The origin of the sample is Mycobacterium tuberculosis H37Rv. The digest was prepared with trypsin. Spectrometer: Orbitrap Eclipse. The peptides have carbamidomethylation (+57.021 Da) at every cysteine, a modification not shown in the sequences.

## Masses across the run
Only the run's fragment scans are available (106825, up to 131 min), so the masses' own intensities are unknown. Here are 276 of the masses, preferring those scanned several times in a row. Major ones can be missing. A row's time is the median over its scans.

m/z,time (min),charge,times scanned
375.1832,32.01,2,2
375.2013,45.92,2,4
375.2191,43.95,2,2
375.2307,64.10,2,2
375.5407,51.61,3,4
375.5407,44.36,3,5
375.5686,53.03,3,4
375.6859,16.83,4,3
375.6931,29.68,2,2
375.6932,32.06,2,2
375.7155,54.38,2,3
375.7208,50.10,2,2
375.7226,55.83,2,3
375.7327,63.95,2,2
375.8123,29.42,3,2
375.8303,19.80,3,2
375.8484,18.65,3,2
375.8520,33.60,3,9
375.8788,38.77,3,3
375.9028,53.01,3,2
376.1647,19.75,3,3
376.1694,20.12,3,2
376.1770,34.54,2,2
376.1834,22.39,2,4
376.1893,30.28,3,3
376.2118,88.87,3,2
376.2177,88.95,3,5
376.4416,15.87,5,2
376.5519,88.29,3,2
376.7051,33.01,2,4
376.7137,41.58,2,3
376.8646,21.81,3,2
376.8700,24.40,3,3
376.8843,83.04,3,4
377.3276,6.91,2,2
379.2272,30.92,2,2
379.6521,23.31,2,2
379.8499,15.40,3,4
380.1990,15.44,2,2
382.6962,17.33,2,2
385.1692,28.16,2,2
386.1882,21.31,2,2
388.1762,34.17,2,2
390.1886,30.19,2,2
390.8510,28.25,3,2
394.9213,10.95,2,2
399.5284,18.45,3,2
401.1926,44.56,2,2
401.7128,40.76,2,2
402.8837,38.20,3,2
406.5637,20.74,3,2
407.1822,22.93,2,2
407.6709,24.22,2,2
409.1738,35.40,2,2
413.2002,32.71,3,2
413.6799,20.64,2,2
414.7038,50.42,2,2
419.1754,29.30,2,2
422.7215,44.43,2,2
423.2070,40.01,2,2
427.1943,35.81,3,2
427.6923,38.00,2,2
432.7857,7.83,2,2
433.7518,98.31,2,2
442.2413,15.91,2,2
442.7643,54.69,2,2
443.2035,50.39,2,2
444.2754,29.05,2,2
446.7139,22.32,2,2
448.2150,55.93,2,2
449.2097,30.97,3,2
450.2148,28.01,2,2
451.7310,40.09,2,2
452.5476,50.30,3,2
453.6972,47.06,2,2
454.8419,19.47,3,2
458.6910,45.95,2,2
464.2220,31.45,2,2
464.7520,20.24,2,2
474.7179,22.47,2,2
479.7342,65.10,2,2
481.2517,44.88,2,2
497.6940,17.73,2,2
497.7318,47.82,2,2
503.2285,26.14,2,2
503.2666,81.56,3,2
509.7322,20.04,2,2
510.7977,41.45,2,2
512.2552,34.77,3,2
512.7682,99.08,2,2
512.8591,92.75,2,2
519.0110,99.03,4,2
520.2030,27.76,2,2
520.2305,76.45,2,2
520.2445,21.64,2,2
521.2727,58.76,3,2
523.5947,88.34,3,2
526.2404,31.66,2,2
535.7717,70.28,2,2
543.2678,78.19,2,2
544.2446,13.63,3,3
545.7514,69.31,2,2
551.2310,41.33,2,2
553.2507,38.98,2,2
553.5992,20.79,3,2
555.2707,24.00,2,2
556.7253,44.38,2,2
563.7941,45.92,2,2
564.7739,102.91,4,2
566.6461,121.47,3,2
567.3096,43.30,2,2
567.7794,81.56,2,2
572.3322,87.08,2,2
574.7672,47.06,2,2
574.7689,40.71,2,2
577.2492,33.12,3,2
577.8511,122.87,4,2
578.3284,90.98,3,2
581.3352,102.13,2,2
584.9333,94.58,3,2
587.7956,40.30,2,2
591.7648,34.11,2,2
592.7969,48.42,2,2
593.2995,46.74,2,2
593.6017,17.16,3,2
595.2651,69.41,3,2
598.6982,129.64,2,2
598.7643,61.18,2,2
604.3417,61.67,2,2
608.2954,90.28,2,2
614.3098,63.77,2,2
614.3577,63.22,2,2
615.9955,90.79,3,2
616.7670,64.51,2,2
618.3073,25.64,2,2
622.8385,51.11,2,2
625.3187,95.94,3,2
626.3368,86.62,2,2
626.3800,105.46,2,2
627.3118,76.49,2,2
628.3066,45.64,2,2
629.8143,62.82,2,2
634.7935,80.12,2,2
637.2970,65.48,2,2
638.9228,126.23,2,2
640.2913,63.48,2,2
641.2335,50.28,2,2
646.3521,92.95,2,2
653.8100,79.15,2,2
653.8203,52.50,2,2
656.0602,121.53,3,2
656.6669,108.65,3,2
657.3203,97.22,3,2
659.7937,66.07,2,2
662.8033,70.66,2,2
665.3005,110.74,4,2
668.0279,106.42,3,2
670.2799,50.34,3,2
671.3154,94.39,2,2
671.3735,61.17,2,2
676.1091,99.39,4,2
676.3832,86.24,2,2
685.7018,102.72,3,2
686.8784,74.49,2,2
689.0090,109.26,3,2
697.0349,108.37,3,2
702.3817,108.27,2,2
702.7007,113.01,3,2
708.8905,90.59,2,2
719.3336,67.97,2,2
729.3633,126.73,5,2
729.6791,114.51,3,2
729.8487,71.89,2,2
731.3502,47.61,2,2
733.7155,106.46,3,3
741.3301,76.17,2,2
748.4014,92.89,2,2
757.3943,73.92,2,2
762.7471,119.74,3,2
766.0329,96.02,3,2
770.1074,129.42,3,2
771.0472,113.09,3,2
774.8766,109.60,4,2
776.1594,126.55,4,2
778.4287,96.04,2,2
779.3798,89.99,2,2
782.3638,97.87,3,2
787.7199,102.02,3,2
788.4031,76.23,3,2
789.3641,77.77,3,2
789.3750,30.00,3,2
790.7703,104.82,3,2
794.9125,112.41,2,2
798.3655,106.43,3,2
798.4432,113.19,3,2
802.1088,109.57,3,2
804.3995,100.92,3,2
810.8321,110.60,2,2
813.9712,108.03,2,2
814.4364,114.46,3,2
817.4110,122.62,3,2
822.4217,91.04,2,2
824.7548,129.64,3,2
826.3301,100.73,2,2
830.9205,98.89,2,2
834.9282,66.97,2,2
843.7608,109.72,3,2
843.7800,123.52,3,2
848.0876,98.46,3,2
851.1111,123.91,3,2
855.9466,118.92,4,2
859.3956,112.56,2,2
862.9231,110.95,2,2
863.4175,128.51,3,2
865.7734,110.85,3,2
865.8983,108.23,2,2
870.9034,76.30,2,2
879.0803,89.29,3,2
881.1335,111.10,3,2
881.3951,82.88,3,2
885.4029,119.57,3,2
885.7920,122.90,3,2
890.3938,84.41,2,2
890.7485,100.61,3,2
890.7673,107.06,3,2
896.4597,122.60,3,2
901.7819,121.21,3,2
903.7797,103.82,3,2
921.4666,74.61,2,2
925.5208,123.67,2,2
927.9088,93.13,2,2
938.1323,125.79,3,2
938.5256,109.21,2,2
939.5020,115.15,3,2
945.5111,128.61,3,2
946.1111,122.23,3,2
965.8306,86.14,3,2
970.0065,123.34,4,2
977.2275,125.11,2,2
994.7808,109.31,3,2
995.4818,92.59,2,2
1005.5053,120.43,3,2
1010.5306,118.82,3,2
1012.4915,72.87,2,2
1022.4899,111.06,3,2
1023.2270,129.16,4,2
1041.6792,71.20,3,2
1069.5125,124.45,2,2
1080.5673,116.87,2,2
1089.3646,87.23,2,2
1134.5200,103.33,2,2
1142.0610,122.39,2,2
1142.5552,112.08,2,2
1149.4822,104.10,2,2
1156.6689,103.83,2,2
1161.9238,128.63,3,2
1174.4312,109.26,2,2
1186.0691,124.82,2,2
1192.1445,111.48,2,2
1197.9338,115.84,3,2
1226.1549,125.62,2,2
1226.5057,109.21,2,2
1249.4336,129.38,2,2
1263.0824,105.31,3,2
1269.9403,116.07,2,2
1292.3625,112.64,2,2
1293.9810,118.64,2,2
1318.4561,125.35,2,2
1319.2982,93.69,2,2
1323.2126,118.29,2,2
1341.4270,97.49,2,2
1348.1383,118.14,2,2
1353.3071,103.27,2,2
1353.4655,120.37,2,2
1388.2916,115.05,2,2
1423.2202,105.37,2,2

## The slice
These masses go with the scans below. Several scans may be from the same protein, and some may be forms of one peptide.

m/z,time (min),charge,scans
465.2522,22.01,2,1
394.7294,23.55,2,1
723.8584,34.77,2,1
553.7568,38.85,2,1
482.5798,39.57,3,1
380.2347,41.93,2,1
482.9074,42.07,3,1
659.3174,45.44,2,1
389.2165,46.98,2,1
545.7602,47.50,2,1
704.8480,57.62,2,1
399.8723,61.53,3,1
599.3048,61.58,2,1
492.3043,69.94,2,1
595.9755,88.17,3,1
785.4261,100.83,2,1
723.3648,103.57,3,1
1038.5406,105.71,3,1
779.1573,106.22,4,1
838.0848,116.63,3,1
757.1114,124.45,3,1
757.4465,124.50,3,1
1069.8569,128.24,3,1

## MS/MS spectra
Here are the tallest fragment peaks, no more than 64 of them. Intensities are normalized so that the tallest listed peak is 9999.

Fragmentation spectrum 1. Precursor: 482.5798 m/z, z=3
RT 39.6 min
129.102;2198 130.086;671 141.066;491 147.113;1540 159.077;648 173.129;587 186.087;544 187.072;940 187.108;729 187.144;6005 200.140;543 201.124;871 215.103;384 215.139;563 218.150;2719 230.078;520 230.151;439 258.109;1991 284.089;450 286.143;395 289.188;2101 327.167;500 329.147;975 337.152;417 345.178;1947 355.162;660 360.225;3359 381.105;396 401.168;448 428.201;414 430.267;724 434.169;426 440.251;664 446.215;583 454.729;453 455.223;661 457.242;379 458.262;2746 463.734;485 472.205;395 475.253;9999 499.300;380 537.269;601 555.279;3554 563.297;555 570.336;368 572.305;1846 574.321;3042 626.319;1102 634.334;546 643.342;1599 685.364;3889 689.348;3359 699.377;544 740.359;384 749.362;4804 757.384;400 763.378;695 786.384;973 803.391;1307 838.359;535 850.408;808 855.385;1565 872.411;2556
Peak annotations:
147.113	y1
218.150	y2
289.188	y3
360.225	y4
475.253	y5
574.321	y6
689.348	y7
803.391	y8
230.151	b2
345.178	b3
458.262	b4
572.305	b5
643.342	b6
757.384	b7
872.411	b8
129.102	y1-H2O
130.086	y1-NH3
200.140	y2-H2O
201.124	y2-NH3
457.242	y5-H2O
327.167	b3-H2O
440.251	b4-H2O
555.279	b5-NH3
626.319	b6-NH3
740.359	b7-NH3
855.385	b8-NH3
428.201	b8-NH3++
430.267	a4
159.077	internal DA-CO
186.087	internal NA
187.072	internal DA
187.108	internal DV-CO
215.103	internal DV
230.078	internal ND
258.109	internal DAA
286.143	internal VDA
329.147	internal NDV
401.168	internal DVDA
Assignment: KTDLNANDVDAAAK, 99%

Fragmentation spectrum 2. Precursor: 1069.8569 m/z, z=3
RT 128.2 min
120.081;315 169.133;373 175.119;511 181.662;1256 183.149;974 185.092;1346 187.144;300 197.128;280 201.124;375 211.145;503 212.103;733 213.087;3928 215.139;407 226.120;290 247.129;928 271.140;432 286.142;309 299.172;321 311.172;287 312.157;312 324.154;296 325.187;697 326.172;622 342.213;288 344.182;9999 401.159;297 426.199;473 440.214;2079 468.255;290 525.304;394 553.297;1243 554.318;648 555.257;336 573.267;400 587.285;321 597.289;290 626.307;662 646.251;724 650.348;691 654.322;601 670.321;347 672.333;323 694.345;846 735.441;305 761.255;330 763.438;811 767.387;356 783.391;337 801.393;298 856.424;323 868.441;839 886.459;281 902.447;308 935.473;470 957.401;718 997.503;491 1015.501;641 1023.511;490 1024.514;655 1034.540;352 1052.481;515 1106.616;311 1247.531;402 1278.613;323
Peak annotations:
175.119	y1
555.257	y5
626.307	y6
856.424	y8
1247.531	y11
299.172	b4
120.081	F immonium
Assignment: AVAGAPWPPELAADVAAVTTADFEMVAAGHDR via the M+1 peak, 60%; else AGLPADELTATVQRFNAFARSGVDEDYHR via the M+1 peak, 10%

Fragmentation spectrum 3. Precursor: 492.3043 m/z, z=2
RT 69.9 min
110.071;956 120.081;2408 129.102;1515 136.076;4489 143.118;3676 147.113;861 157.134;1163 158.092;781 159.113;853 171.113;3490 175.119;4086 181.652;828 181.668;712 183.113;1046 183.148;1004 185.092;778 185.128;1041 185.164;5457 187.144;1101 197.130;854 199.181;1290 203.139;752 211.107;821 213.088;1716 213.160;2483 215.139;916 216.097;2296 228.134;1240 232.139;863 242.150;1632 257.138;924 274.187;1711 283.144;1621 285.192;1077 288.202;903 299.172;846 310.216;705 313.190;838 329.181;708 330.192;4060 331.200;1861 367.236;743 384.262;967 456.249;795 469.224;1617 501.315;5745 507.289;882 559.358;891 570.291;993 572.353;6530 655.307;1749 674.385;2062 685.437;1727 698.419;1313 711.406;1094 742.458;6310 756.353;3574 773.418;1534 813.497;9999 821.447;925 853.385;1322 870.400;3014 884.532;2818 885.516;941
Peak annotations:
175.119	y1
274.187	y2
501.315	y5
572.353	y6
685.437	y7
742.458	y8
813.497	y9
884.532	y10
171.113	b2
242.150	b3
299.172	b4
158.092	y1-NH3
143.118	a2
228.134	internal GLG
Assignment: VAAGLAGLGVR, 99%

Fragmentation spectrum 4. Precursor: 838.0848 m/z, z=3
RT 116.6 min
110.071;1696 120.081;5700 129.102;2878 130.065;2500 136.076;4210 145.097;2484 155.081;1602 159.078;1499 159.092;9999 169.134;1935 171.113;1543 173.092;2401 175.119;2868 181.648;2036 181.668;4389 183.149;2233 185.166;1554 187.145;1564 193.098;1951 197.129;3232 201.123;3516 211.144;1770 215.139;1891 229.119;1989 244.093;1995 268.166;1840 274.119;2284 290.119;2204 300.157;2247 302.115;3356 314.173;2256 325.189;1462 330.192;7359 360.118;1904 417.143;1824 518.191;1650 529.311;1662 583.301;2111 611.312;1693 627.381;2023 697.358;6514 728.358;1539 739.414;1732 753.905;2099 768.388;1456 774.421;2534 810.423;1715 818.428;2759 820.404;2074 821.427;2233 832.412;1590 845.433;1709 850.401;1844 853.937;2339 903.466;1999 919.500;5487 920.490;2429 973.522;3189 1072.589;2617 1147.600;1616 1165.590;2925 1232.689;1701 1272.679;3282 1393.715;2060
Peak annotations:
173.092	b2
728.358	b7
1165.590	b12
583.301	b12++
1393.715	b14
697.358	b14++
753.905	b15++
818.428	b16++
853.937	b17++
903.466	b18++
155.081	b2-H2O
1147.600	b12-H2O
845.433	b17-NH3++
145.097	a2
300.157	internal EAV
314.173	internal IEA
417.143	internal DWD
518.191	internal TDWD
159.092	W immonium
Assignment: TASSQPRPPAATIDIEAVLTDWDG via the M+1 peak, 85%

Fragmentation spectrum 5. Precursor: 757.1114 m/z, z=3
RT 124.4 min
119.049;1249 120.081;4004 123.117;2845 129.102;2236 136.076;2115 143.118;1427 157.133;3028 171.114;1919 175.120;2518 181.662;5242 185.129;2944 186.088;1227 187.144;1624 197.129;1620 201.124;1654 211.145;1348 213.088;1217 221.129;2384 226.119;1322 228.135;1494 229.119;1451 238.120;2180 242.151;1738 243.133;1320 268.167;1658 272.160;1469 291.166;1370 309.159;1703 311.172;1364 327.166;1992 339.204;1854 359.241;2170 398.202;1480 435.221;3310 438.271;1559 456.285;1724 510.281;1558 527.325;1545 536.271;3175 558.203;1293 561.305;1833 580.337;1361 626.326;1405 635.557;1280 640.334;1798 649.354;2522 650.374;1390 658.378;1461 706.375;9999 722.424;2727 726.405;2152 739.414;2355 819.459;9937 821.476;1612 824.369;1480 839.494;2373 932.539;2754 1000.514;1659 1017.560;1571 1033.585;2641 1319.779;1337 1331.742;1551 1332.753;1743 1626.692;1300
Peak annotations:
291.166	y3
435.221	y5
536.271	y6
649.354	y7
706.375	y8
819.459	y9
932.539	y10
1033.585	y11
1331.742	y15
185.129	b2
456.285	b5
527.325	b6
726.405	b8
839.494	b9
129.102	y1-H2O
268.167	b3-H2O
339.204	b4-H2O
438.271	b5-H2O
580.337	b7-H2O
821.476	b9-H2O
1319.779	b15-H2O
157.133	a2
143.118	internal AV-CO
171.114	internal AV
186.088	internal AGG
228.135	internal VAG
242.151	internal QL
272.160	internal TAV
1332.753	y15 isotope
Assignment: LATAVAAQLVAGGLTIIGITGSSGK, 99%

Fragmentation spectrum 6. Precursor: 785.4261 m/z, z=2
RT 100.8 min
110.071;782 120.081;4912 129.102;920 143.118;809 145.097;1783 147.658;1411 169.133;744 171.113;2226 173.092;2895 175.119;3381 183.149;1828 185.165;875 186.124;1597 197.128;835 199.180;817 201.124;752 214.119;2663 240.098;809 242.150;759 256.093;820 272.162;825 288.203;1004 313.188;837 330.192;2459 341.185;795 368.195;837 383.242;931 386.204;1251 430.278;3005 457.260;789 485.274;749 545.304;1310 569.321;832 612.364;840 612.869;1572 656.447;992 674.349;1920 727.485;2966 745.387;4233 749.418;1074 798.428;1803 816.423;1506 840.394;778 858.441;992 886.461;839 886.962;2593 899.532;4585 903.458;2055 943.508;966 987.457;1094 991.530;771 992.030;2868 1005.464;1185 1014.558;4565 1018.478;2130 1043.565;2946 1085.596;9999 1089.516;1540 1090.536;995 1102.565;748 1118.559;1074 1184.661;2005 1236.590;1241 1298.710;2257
Peak annotations:
175.119	y1
288.203	y2
656.447	y6
727.485	y7
899.532	y9
1014.558	y10
1085.596	y11
1184.661	y12
1298.710	y13
173.092	b2
272.162	b3
386.204	b4
485.274	b5
368.195	b4-H2O
145.097	a2
313.188	internal VNV
Assignment: TAVNVADGDAALALLR, 90%

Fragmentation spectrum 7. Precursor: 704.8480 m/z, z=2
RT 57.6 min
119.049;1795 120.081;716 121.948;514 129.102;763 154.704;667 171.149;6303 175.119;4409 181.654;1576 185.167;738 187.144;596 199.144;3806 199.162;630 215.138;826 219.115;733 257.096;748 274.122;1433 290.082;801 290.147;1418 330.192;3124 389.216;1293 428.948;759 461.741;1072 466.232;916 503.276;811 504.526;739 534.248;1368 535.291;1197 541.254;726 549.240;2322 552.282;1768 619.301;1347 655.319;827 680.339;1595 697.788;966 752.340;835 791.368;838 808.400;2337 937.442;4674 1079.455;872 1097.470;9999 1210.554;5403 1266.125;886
Peak annotations:
175.119	y1
290.147	y2
389.216	y3
552.282	y4
680.339	y5
808.400	y6
937.442	y7
1097.470	y8
549.240	y8++
1210.554	y9
655.319	y10++
199.144	b2
791.368	y6-NH3
1079.455	y8-H2O
171.149	a2
274.122	internal IC
290.082	internal CE
Assignment: VVICEQQYVDR, 99%

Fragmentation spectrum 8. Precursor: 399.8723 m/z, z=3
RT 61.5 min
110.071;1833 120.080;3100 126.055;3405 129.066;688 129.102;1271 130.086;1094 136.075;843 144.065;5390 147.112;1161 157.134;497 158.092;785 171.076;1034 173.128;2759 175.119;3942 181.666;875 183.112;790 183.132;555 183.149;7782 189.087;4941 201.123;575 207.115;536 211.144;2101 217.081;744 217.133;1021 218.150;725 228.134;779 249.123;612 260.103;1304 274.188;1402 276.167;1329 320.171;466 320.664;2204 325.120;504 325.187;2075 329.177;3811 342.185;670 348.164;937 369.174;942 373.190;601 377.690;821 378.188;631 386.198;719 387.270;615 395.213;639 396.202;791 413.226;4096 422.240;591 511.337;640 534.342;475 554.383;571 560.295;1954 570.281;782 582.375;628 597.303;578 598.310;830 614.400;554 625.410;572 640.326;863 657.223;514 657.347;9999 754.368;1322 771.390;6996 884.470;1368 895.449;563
Peak annotations:
175.119	y1
276.167	y2
413.226	y3
207.115	y3++
560.295	y4
657.347	y5
329.177	y5++
771.390	y6
386.198	y6++
884.470	y7
217.081	b2
158.092	y1-NH3
395.213	y3-H2O
396.202	y3-NH3
640.326	y5-NH3
320.171	y5-H2O++
320.664	y5-NH3++
754.368	y6-NH3
189.087	a2
183.149	internal PI-CO
211.144	internal PI
228.134	internal IN
325.187	internal PIN
422.240	internal PINP
110.071	H immonium
120.080	F immonium
Assignment: DTPINPFHTR, 99%

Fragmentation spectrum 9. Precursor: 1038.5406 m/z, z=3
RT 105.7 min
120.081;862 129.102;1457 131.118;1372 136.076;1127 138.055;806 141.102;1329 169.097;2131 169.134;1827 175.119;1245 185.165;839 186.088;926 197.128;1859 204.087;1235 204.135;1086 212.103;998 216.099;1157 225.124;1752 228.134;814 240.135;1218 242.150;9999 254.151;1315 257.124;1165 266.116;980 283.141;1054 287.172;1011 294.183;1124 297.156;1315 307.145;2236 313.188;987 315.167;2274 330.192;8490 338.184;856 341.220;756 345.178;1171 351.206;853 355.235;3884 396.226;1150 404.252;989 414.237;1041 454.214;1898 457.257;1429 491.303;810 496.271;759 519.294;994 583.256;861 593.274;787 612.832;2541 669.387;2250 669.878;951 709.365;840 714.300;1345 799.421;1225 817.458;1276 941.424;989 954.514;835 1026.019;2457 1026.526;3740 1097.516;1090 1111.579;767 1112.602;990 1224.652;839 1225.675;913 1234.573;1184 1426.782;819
Peak annotations:
307.145	y2
454.214	y3
583.256	y4
714.300	y5
941.424	y7
1097.516	y9
1234.573	y10
1026.019	y19++
242.150	b2
355.235	b3
129.102	y1-H2O
225.124	b2-NH3
228.134	internal VAG
254.151	internal PVG
257.124	internal AGQ
283.141	internal ANP
294.183	internal PPV
341.220	internal QIV
351.206	internal PPVG
519.294	internal PAPPVG
120.081	F immonium
1026.526	y19++ isotope
Assignment: LQIVAGQANPAPPVGPALGQHGVNIMEFCK, 90%

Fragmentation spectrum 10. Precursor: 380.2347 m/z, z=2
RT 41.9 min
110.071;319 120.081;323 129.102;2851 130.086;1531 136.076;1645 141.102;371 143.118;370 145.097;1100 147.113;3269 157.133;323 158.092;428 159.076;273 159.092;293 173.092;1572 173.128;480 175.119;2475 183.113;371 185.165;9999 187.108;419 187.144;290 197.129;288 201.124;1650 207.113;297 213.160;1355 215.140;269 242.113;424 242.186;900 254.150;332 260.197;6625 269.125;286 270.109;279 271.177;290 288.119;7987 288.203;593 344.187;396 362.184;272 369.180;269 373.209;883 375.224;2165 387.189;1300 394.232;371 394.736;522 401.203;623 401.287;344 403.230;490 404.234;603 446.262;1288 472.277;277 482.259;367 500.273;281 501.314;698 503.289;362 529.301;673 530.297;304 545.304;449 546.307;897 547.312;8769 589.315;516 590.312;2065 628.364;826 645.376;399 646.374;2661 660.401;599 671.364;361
Peak annotations:
147.113	y1
260.197	y2
375.224	y3
446.262	y4
547.312	y5
646.374	y6
213.160	b2
500.273	b5
129.102	y1-H2O
130.086	y1-NH3
242.186	y2-H2O
529.301	y5-H2O
628.364	y6-H2O
482.259	b5-H2O
185.165	a2
472.277	a5
145.097	internal TA-CO
173.092	internal TA
173.128	internal VT-CO
183.113	internal VT-H2O
201.124	internal VT
270.109	internal TAD-H2O
288.119	internal TAD
387.189	internal VTAD
401.203	internal TADL
Assignment: IVTADLK, 99%

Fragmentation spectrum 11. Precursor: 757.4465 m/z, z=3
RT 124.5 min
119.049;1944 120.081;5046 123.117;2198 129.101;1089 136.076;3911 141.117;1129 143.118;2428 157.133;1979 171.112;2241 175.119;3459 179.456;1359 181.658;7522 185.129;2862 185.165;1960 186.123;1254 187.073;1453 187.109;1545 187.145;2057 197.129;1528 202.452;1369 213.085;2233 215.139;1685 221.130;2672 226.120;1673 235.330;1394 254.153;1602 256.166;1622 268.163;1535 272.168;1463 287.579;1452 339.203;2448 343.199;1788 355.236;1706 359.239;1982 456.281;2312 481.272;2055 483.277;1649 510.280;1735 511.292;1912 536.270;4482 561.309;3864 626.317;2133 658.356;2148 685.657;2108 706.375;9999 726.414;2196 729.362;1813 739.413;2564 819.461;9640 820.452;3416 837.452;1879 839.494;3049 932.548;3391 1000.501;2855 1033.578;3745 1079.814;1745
Peak annotations:
536.270	y6
706.375	y8
819.461	y9
932.548	y10
1033.578	y11
185.129	b2
456.281	b5
726.414	b8
839.494	b9
129.101	y1-H2O
186.123	y2-H2O
187.109	y2-NH3
268.163	b3-H2O
339.203	b4-H2O
157.133	a2
343.199	internal ATAV
Assignment: LATAVAAQLVAGGLTIIGITGSSGK via the M+1 peak, 90%

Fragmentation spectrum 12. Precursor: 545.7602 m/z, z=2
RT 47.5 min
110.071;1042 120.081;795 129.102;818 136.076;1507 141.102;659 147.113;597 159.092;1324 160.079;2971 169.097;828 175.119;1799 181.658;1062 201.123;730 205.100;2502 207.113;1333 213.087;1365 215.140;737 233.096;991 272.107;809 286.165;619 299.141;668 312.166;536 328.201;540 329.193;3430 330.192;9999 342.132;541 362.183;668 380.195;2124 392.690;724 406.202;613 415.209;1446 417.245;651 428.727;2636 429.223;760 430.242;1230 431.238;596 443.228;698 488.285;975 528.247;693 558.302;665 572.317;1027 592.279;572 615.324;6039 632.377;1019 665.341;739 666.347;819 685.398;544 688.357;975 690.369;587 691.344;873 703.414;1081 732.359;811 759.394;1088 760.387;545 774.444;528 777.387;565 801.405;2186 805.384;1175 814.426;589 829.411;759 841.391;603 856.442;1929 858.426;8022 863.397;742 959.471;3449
Peak annotations:
175.119	y1
329.193	y3
430.242	y4
558.302	y5
615.324	y6
801.405	y7
858.426	y8
959.471	y9
233.096	b2
312.166	y3-NH3
392.690	y7-NH3++
841.391	y8-NH3
272.107	b3-H2O
205.100	a2
159.092	W immonium
Assignment: MTGWGQTGPR, 99%
Probably mixed in: ELHPDVNPDEAAQAK, charge 3, m/z 545.27; its peaks: y1 147.113, b3 380.195, y4 417.245, y5 488.285, b5 592.279, b6 691.344, y7 732.359, b7 805.384, y8 829.411

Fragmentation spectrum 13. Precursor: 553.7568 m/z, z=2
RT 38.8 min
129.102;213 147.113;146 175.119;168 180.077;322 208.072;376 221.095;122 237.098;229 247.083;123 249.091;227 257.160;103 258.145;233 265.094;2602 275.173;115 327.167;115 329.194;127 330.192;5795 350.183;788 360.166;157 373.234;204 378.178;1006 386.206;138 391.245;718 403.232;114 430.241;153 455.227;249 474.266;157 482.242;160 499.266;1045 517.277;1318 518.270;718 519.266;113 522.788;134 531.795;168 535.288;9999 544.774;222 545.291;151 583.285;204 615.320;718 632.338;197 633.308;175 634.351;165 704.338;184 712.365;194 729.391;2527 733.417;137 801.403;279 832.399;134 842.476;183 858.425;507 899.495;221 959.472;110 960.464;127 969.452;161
Relative to scan 12, the neutral mass is about 15.99 Da heavier. Recurring here: that scan's y1, y3, y4, y6, y7, y8 and y9. Shifted by that mass: scan 12's b2 to 249.091.
Peak annotations:
175.119	y1
329.194	y3
430.241	y4
615.320	y6
801.403	y7
858.425	y8
959.472	y9
249.091	b2
221.095	a2
Assignment: M(ox)TGWGQTGPR, 90%

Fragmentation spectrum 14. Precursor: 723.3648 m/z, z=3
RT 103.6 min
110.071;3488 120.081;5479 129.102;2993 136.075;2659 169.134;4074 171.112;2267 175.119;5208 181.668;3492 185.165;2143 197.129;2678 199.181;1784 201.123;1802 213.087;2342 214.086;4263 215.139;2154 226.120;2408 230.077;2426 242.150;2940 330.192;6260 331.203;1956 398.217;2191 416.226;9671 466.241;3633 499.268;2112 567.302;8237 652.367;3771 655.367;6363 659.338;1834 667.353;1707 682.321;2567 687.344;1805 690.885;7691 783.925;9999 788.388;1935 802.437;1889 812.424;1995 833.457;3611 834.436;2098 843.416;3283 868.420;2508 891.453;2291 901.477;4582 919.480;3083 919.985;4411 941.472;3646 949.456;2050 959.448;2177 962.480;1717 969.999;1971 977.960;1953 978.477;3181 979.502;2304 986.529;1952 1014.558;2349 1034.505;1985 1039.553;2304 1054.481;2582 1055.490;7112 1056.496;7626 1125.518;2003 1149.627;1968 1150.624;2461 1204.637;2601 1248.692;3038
Peak annotations:
175.119	y1
655.367	y12++
690.885	y13++
783.925	y14++
833.457	y15++
919.480	y17++
969.999	y18++
230.077	b2
1039.553	y9-NH3
226.120	internal AGP
919.985	y17++ isotope
Assignment: DNTGDVWAGPVSLDELARPR, 90%

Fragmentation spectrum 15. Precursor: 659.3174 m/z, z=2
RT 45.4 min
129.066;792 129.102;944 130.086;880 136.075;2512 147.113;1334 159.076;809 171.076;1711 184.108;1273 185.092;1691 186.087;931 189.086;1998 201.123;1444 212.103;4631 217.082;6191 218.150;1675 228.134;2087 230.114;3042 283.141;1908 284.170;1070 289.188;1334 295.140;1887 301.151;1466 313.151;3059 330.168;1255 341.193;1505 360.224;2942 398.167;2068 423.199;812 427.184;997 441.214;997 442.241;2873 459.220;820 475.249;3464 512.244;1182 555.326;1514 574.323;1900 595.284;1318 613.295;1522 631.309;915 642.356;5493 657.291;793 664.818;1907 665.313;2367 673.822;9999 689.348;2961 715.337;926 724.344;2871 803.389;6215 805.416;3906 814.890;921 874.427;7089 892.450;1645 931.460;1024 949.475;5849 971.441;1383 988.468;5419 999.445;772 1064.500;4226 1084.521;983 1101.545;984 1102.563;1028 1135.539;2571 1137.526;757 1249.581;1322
Relative to scan 1, the neutral mass is about 128.10 Da lighter. Recurring here: that scan's y1, y2, y3, y4, y5, y6, y7 and y8. Moved by the same mass: scan 1's b3 to 217.082 (b2 here), b4 to 330.168 (b3 here).
Peak annotations:
147.113	y1
218.150	y2
289.188	y3
360.224	y4
475.249	y5
574.323	y6
689.348	y7
803.389	y8
874.427	y9
988.468	y10
1101.545	y11
217.082	b2
330.168	b3
129.102	y1-H2O
130.086	y1-NH3
201.123	y2-NH3
971.441	y10-NH3
1084.521	y11-NH3
427.184	b4-NH3
189.086	a2
Assignment: TDLNANDVDAAAK, 99%
Probably mixed in: AGTTQATPNADGSYSLTGHK, charge 3, m/z 659.65; its peaks: b2 129.066, b3 230.114, y2 284.170, y3 341.193, y4 442.241, b5 459.220, y5 555.326, b7 631.309, y6 642.356, y7 805.416, y8 892.450, y9 949.475, y10 1064.500, y11 1135.539, y12 1249.581

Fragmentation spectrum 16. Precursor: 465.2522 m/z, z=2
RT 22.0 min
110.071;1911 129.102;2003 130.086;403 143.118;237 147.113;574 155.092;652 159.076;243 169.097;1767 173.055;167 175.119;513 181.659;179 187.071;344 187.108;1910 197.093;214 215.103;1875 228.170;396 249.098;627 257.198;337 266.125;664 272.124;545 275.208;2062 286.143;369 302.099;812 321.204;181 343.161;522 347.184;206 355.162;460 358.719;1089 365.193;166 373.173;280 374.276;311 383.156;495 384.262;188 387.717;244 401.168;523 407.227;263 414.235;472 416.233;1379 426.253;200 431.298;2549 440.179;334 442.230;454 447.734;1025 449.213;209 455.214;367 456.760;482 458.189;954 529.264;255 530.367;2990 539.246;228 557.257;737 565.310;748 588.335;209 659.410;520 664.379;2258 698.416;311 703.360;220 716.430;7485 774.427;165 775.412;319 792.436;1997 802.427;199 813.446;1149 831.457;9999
Peak annotations:
175.119	y1
565.310	y4
664.379	y5
792.436	y6
266.125	b2
365.193	b3
449.213	y3-NH3
775.412	y6-NH3
249.098	b2-NH3
347.184	b3-H2O
110.071	H immonium
Assignment: HQVVYQR, 99%
Probably mixed in: VDGEVGVKK, charge 2, m/z 465.77; its peaks: y1 147.113, b2 215.103, b3 272.124, y2 275.208, y3 374.276, b4 401.168, y4 431.298, y5 530.367, b6 557.257, y6 659.410, y7 716.430, y8 831.457

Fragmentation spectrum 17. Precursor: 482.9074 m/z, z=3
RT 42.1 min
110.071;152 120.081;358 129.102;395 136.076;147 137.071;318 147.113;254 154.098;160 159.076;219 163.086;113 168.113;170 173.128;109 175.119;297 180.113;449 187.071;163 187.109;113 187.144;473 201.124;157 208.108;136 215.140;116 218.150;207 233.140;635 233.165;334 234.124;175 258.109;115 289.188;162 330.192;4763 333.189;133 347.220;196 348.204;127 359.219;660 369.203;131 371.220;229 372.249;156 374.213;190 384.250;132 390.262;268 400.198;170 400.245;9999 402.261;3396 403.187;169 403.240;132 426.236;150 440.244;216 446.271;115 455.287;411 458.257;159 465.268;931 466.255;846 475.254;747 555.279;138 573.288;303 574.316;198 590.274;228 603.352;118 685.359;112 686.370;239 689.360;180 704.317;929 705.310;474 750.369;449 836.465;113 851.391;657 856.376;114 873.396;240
Compared with scan 1, this peptide measures about 0.98 Da heavier. The peaks in common include that scan's b4, y1, y2, y3, y5 and y6. Moved by the same mass: that scan's b5 to 573.288, b8 to 873.396.
Peak annotations:
147.113	y1
218.150	y2
289.188	y3
475.254	y5
574.316	y6
458.257	b4
573.288	b5
873.396	b8
129.102	y1-H2O
201.124	y2-NH3
555.279	b5-H2O
856.376	b8-NH3
Assignment: KTDLN(deam)ANDVDAAAK, 85%

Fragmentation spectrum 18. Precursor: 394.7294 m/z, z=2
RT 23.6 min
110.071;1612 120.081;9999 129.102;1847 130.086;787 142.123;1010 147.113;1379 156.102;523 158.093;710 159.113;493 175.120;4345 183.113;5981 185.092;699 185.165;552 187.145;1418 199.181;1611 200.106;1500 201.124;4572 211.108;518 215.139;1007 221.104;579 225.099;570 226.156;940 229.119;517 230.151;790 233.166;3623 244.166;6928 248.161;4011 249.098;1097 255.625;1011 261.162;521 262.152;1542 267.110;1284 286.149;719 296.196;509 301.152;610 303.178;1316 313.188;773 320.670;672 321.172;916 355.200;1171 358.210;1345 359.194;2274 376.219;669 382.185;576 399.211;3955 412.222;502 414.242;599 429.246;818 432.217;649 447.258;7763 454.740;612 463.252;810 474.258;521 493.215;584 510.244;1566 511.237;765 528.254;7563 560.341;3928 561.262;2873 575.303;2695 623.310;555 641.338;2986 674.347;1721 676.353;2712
Peak annotations:
147.113	y1
248.161	y2
376.219	y3
447.258	y4
560.341	y5
229.119	b2
129.102	y1-H2O
130.086	y1-NH3
230.151	y2-H2O
358.210	y3-H2O
359.194	y3-NH3
429.246	y4-H2O
211.108	b2-H2O
201.124	a2
301.152	internal AQT
313.188	internal IAQ
Assignment: EVIAQTK, 99%

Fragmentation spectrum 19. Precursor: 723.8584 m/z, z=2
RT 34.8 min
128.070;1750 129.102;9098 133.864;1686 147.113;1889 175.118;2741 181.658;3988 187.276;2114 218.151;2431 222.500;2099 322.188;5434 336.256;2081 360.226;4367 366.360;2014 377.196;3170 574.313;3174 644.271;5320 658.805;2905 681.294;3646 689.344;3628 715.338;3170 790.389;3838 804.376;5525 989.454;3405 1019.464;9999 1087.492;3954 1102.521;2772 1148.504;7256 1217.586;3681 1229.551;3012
The same neutral mass as scan 17, in a different charge state, but 7 min earlier. A modification may sit on another residue here, which would move the fragments between the two sites. The peaks in common include scan 17's y1, y2 and y6.
Peak annotations:
147.113	y1
218.151	y2
360.226	y4
574.313	y6
689.344	y7
804.376	y8
989.454	y10
1102.521	y11
1217.586	y12
1087.492	b10
1229.551	b12
129.102	y1-H2O
715.338	parent-NH3++
Assignment: KTDLNAN(deam)DVDAAAK, 98%

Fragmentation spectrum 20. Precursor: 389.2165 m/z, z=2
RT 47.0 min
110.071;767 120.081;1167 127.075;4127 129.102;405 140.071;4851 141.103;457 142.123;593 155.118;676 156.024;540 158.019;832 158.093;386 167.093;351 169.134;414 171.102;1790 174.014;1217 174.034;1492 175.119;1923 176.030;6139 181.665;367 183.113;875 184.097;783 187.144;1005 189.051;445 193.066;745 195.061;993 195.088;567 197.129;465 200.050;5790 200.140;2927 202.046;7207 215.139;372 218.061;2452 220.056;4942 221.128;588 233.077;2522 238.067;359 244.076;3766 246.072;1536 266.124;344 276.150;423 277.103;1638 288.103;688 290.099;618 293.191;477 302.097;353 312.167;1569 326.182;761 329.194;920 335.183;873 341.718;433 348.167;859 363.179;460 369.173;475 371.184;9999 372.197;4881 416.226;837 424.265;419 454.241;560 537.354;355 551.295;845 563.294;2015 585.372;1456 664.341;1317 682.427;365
Peak annotations:
175.119	y1
329.194	y3
416.226	y4
563.294	y5
664.341	y6
215.139	b2
158.093	y1-NH3
312.167	y3-NH3
197.129	b2-H2O
187.144	a2
120.081	F immonium
Assignment: ITFSPGR, 90%

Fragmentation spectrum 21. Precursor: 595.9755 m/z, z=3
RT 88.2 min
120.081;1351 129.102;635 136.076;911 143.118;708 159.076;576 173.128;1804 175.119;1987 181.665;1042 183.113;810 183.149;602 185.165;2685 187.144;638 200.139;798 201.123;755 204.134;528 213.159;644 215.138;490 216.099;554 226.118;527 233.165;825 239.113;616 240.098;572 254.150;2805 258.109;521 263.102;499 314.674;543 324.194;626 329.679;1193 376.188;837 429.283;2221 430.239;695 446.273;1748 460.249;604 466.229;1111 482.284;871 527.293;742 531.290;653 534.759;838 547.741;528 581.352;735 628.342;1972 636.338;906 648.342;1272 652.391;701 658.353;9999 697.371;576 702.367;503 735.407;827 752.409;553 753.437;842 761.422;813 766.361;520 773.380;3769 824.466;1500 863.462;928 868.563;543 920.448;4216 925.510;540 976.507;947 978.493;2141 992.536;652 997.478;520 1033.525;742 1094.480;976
Peak annotations:
175.119	y1
482.284	y4
581.352	y5
652.391	y6
753.437	y7
324.194	b3-NH3
200.139	a2
136.076	Y immonium
Assignment: QVIAVDYDETAVAHVR, 90%; else SSTVFTTHTPVPAGIDR, 5%
Probably mixed in: VLDGAVAVFDGK, charge 2, m/z 595.83; its peaks: y2 204.134, b2 213.159, y4 466.229, y6 636.338, y7 735.407, y9 863.462, y10 978.493

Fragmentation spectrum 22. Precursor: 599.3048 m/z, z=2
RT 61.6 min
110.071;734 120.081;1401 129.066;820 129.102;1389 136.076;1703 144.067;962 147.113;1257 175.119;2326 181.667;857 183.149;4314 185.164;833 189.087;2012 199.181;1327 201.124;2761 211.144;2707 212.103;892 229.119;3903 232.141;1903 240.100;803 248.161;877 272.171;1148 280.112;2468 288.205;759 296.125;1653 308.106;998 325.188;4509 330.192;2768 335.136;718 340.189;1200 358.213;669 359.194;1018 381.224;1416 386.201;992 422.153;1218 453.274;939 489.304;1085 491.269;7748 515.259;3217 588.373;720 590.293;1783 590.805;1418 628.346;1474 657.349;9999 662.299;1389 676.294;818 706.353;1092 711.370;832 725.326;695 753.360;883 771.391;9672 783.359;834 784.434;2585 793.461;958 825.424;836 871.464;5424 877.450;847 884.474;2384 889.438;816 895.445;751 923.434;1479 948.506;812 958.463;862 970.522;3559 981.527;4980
The same neutral mass as scan 8, at another charge and at about the same time. The peaks in common include that scan's y1, y5, y6, y6++ and y7.
Peak annotations:
175.119	y1
657.349	y5
771.391	y6
386.201	y6++
884.474	y7
981.527	y8
491.269	y8++
296.125	b3-H2O
189.087	a2
325.188	internal PIN
110.071	H immonium
120.081	F immonium
Assignment: DTPINPFHTR, 99%

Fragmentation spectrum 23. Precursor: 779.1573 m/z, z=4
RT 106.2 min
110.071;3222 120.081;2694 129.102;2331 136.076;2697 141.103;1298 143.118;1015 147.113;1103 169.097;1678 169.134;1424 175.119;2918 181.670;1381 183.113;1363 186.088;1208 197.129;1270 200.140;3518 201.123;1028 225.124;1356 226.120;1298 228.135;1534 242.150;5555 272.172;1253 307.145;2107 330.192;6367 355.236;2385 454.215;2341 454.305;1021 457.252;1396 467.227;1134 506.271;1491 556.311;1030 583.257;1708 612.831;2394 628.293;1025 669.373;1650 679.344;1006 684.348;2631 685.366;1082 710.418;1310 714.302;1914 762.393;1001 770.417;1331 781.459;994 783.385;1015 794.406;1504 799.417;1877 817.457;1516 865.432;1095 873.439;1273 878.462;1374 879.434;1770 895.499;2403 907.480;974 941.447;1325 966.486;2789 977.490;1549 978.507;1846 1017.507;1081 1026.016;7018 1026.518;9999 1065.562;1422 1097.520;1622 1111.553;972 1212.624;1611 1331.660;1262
Same neutral mass as scan 9, in a different charge state. Shared peaks include scan 9's b2, b3, y2, y3, y4, y5, y9 and y19++.
Peak annotations:
147.113	y1
307.145	y2
454.215	y3
583.257	y4
714.302	y5
1097.520	y9
879.434	y16++
977.490	y18++
1026.016	y19++
684.348	y19+++
242.150	b2
355.236	b3
454.305	b4
710.418	b7
781.459	b8
895.499	b9
129.102	y1-H2O
1017.507	y19-NH3++
225.124	b2-NH3
226.120	internal GPA
228.135	internal VAG
110.071	H immonium
120.081	F immonium
1026.518	y19++ isotope
Assignment: LQIVAGQANPAPPVGPALGQHGVNIMEFCK, 99%

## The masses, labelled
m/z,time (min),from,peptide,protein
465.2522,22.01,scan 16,HQVVYQR,Rv3030
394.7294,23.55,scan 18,EVIAQTK,murF
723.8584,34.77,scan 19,KTDLNAN(deam)DVDAAAK,rplK
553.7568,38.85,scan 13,M(ox)TGWGQTGPR,mcr
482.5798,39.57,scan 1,KTDLNANDVDAAAK,rplK
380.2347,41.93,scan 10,IVTADLK,mcr
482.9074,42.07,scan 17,KTDLN(deam)ANDVDAAAK,rplK
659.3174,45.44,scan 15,TDLNANDVDAAAK,rplK
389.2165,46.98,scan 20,ITFSPGR,Rv3030
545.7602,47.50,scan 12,MTGWGQTGPR,mcr
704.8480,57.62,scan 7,VVICEQQYVDR,Rv1549 (or a close relative)
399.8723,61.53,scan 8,DTPINPFHTR,Rv3030
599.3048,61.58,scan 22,DTPINPFHTR,Rv3030
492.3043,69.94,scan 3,VAAGLAGLGVR,Rv1549 (or a close relative)
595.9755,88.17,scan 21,QVIAVDYDETAVAHVR,Rv3030
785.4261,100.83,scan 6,TAVNVADGDAALALLR,murF
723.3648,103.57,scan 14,DNTGDVWAGPVSLDELARPR,murF
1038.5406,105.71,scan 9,LQIVAGQANPAPPVGPALGQHGVNIMEFCK,rplK
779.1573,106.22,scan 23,LQIVAGQANPAPPVGPALGQHGVNIMEFCK,rplK
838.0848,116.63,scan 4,TASSQPRPPAATIDIEAVLTDWDG via the M+1 peak,mcr
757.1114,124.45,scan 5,LATAVAAQLVAGGLTIIGITGSSGK,murF
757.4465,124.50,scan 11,LATAVAAQLVAGGLTIIGITGSSGK via the M+1 peak,murF
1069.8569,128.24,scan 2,AVAGAPWPPELAADVAAVTTADFEMVAAGHDR via the M+1 peak (uncertain),"Rv3030, if the peptide is right"

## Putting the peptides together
- Scans 1, 9, 15, 17, 19 and 23: 3 peptides of Large ribosomal subunit protein uL11 (rplK, P9WHE5). These scans cover residues 13-42 and 115-128 of its 142 residues.
- Scans 3 and 7: 2 peptides of Uncharacterized protein Rv1549 (Rv1549, P9WLU5). These scans cover residues 80-90 and 142-152 of its 175 residues. Each could also come from a close relative.
- Scans 4, 10, 12 and 13: 3 peptides of Alpha-methylacyl-CoA racemase (mcr, O06543). These scans cover residues 56-62, 111-120 and 337-360 of its 360 residues.
- Scans 5, 6, 11, 14 and 18: 4 peptides of UDP-N-acetylmuramoyl-tripeptide--D-alanyl-D-alanine ligase (murF, P9WJL1). These scans cover residues 116-140, 225-231, 270-289 and 458-473 of its 510 residues.
- Scans 8, 16, 20, 21 and 22: 4 peptides of Probable S-adenosylmethionine-dependent methyltransferase Rv3030 (Rv3030, P9WJZ1). These scans cover residues 49-55, 85-100 and 163-179 of its 274 residues. Scan 2 may belong here too.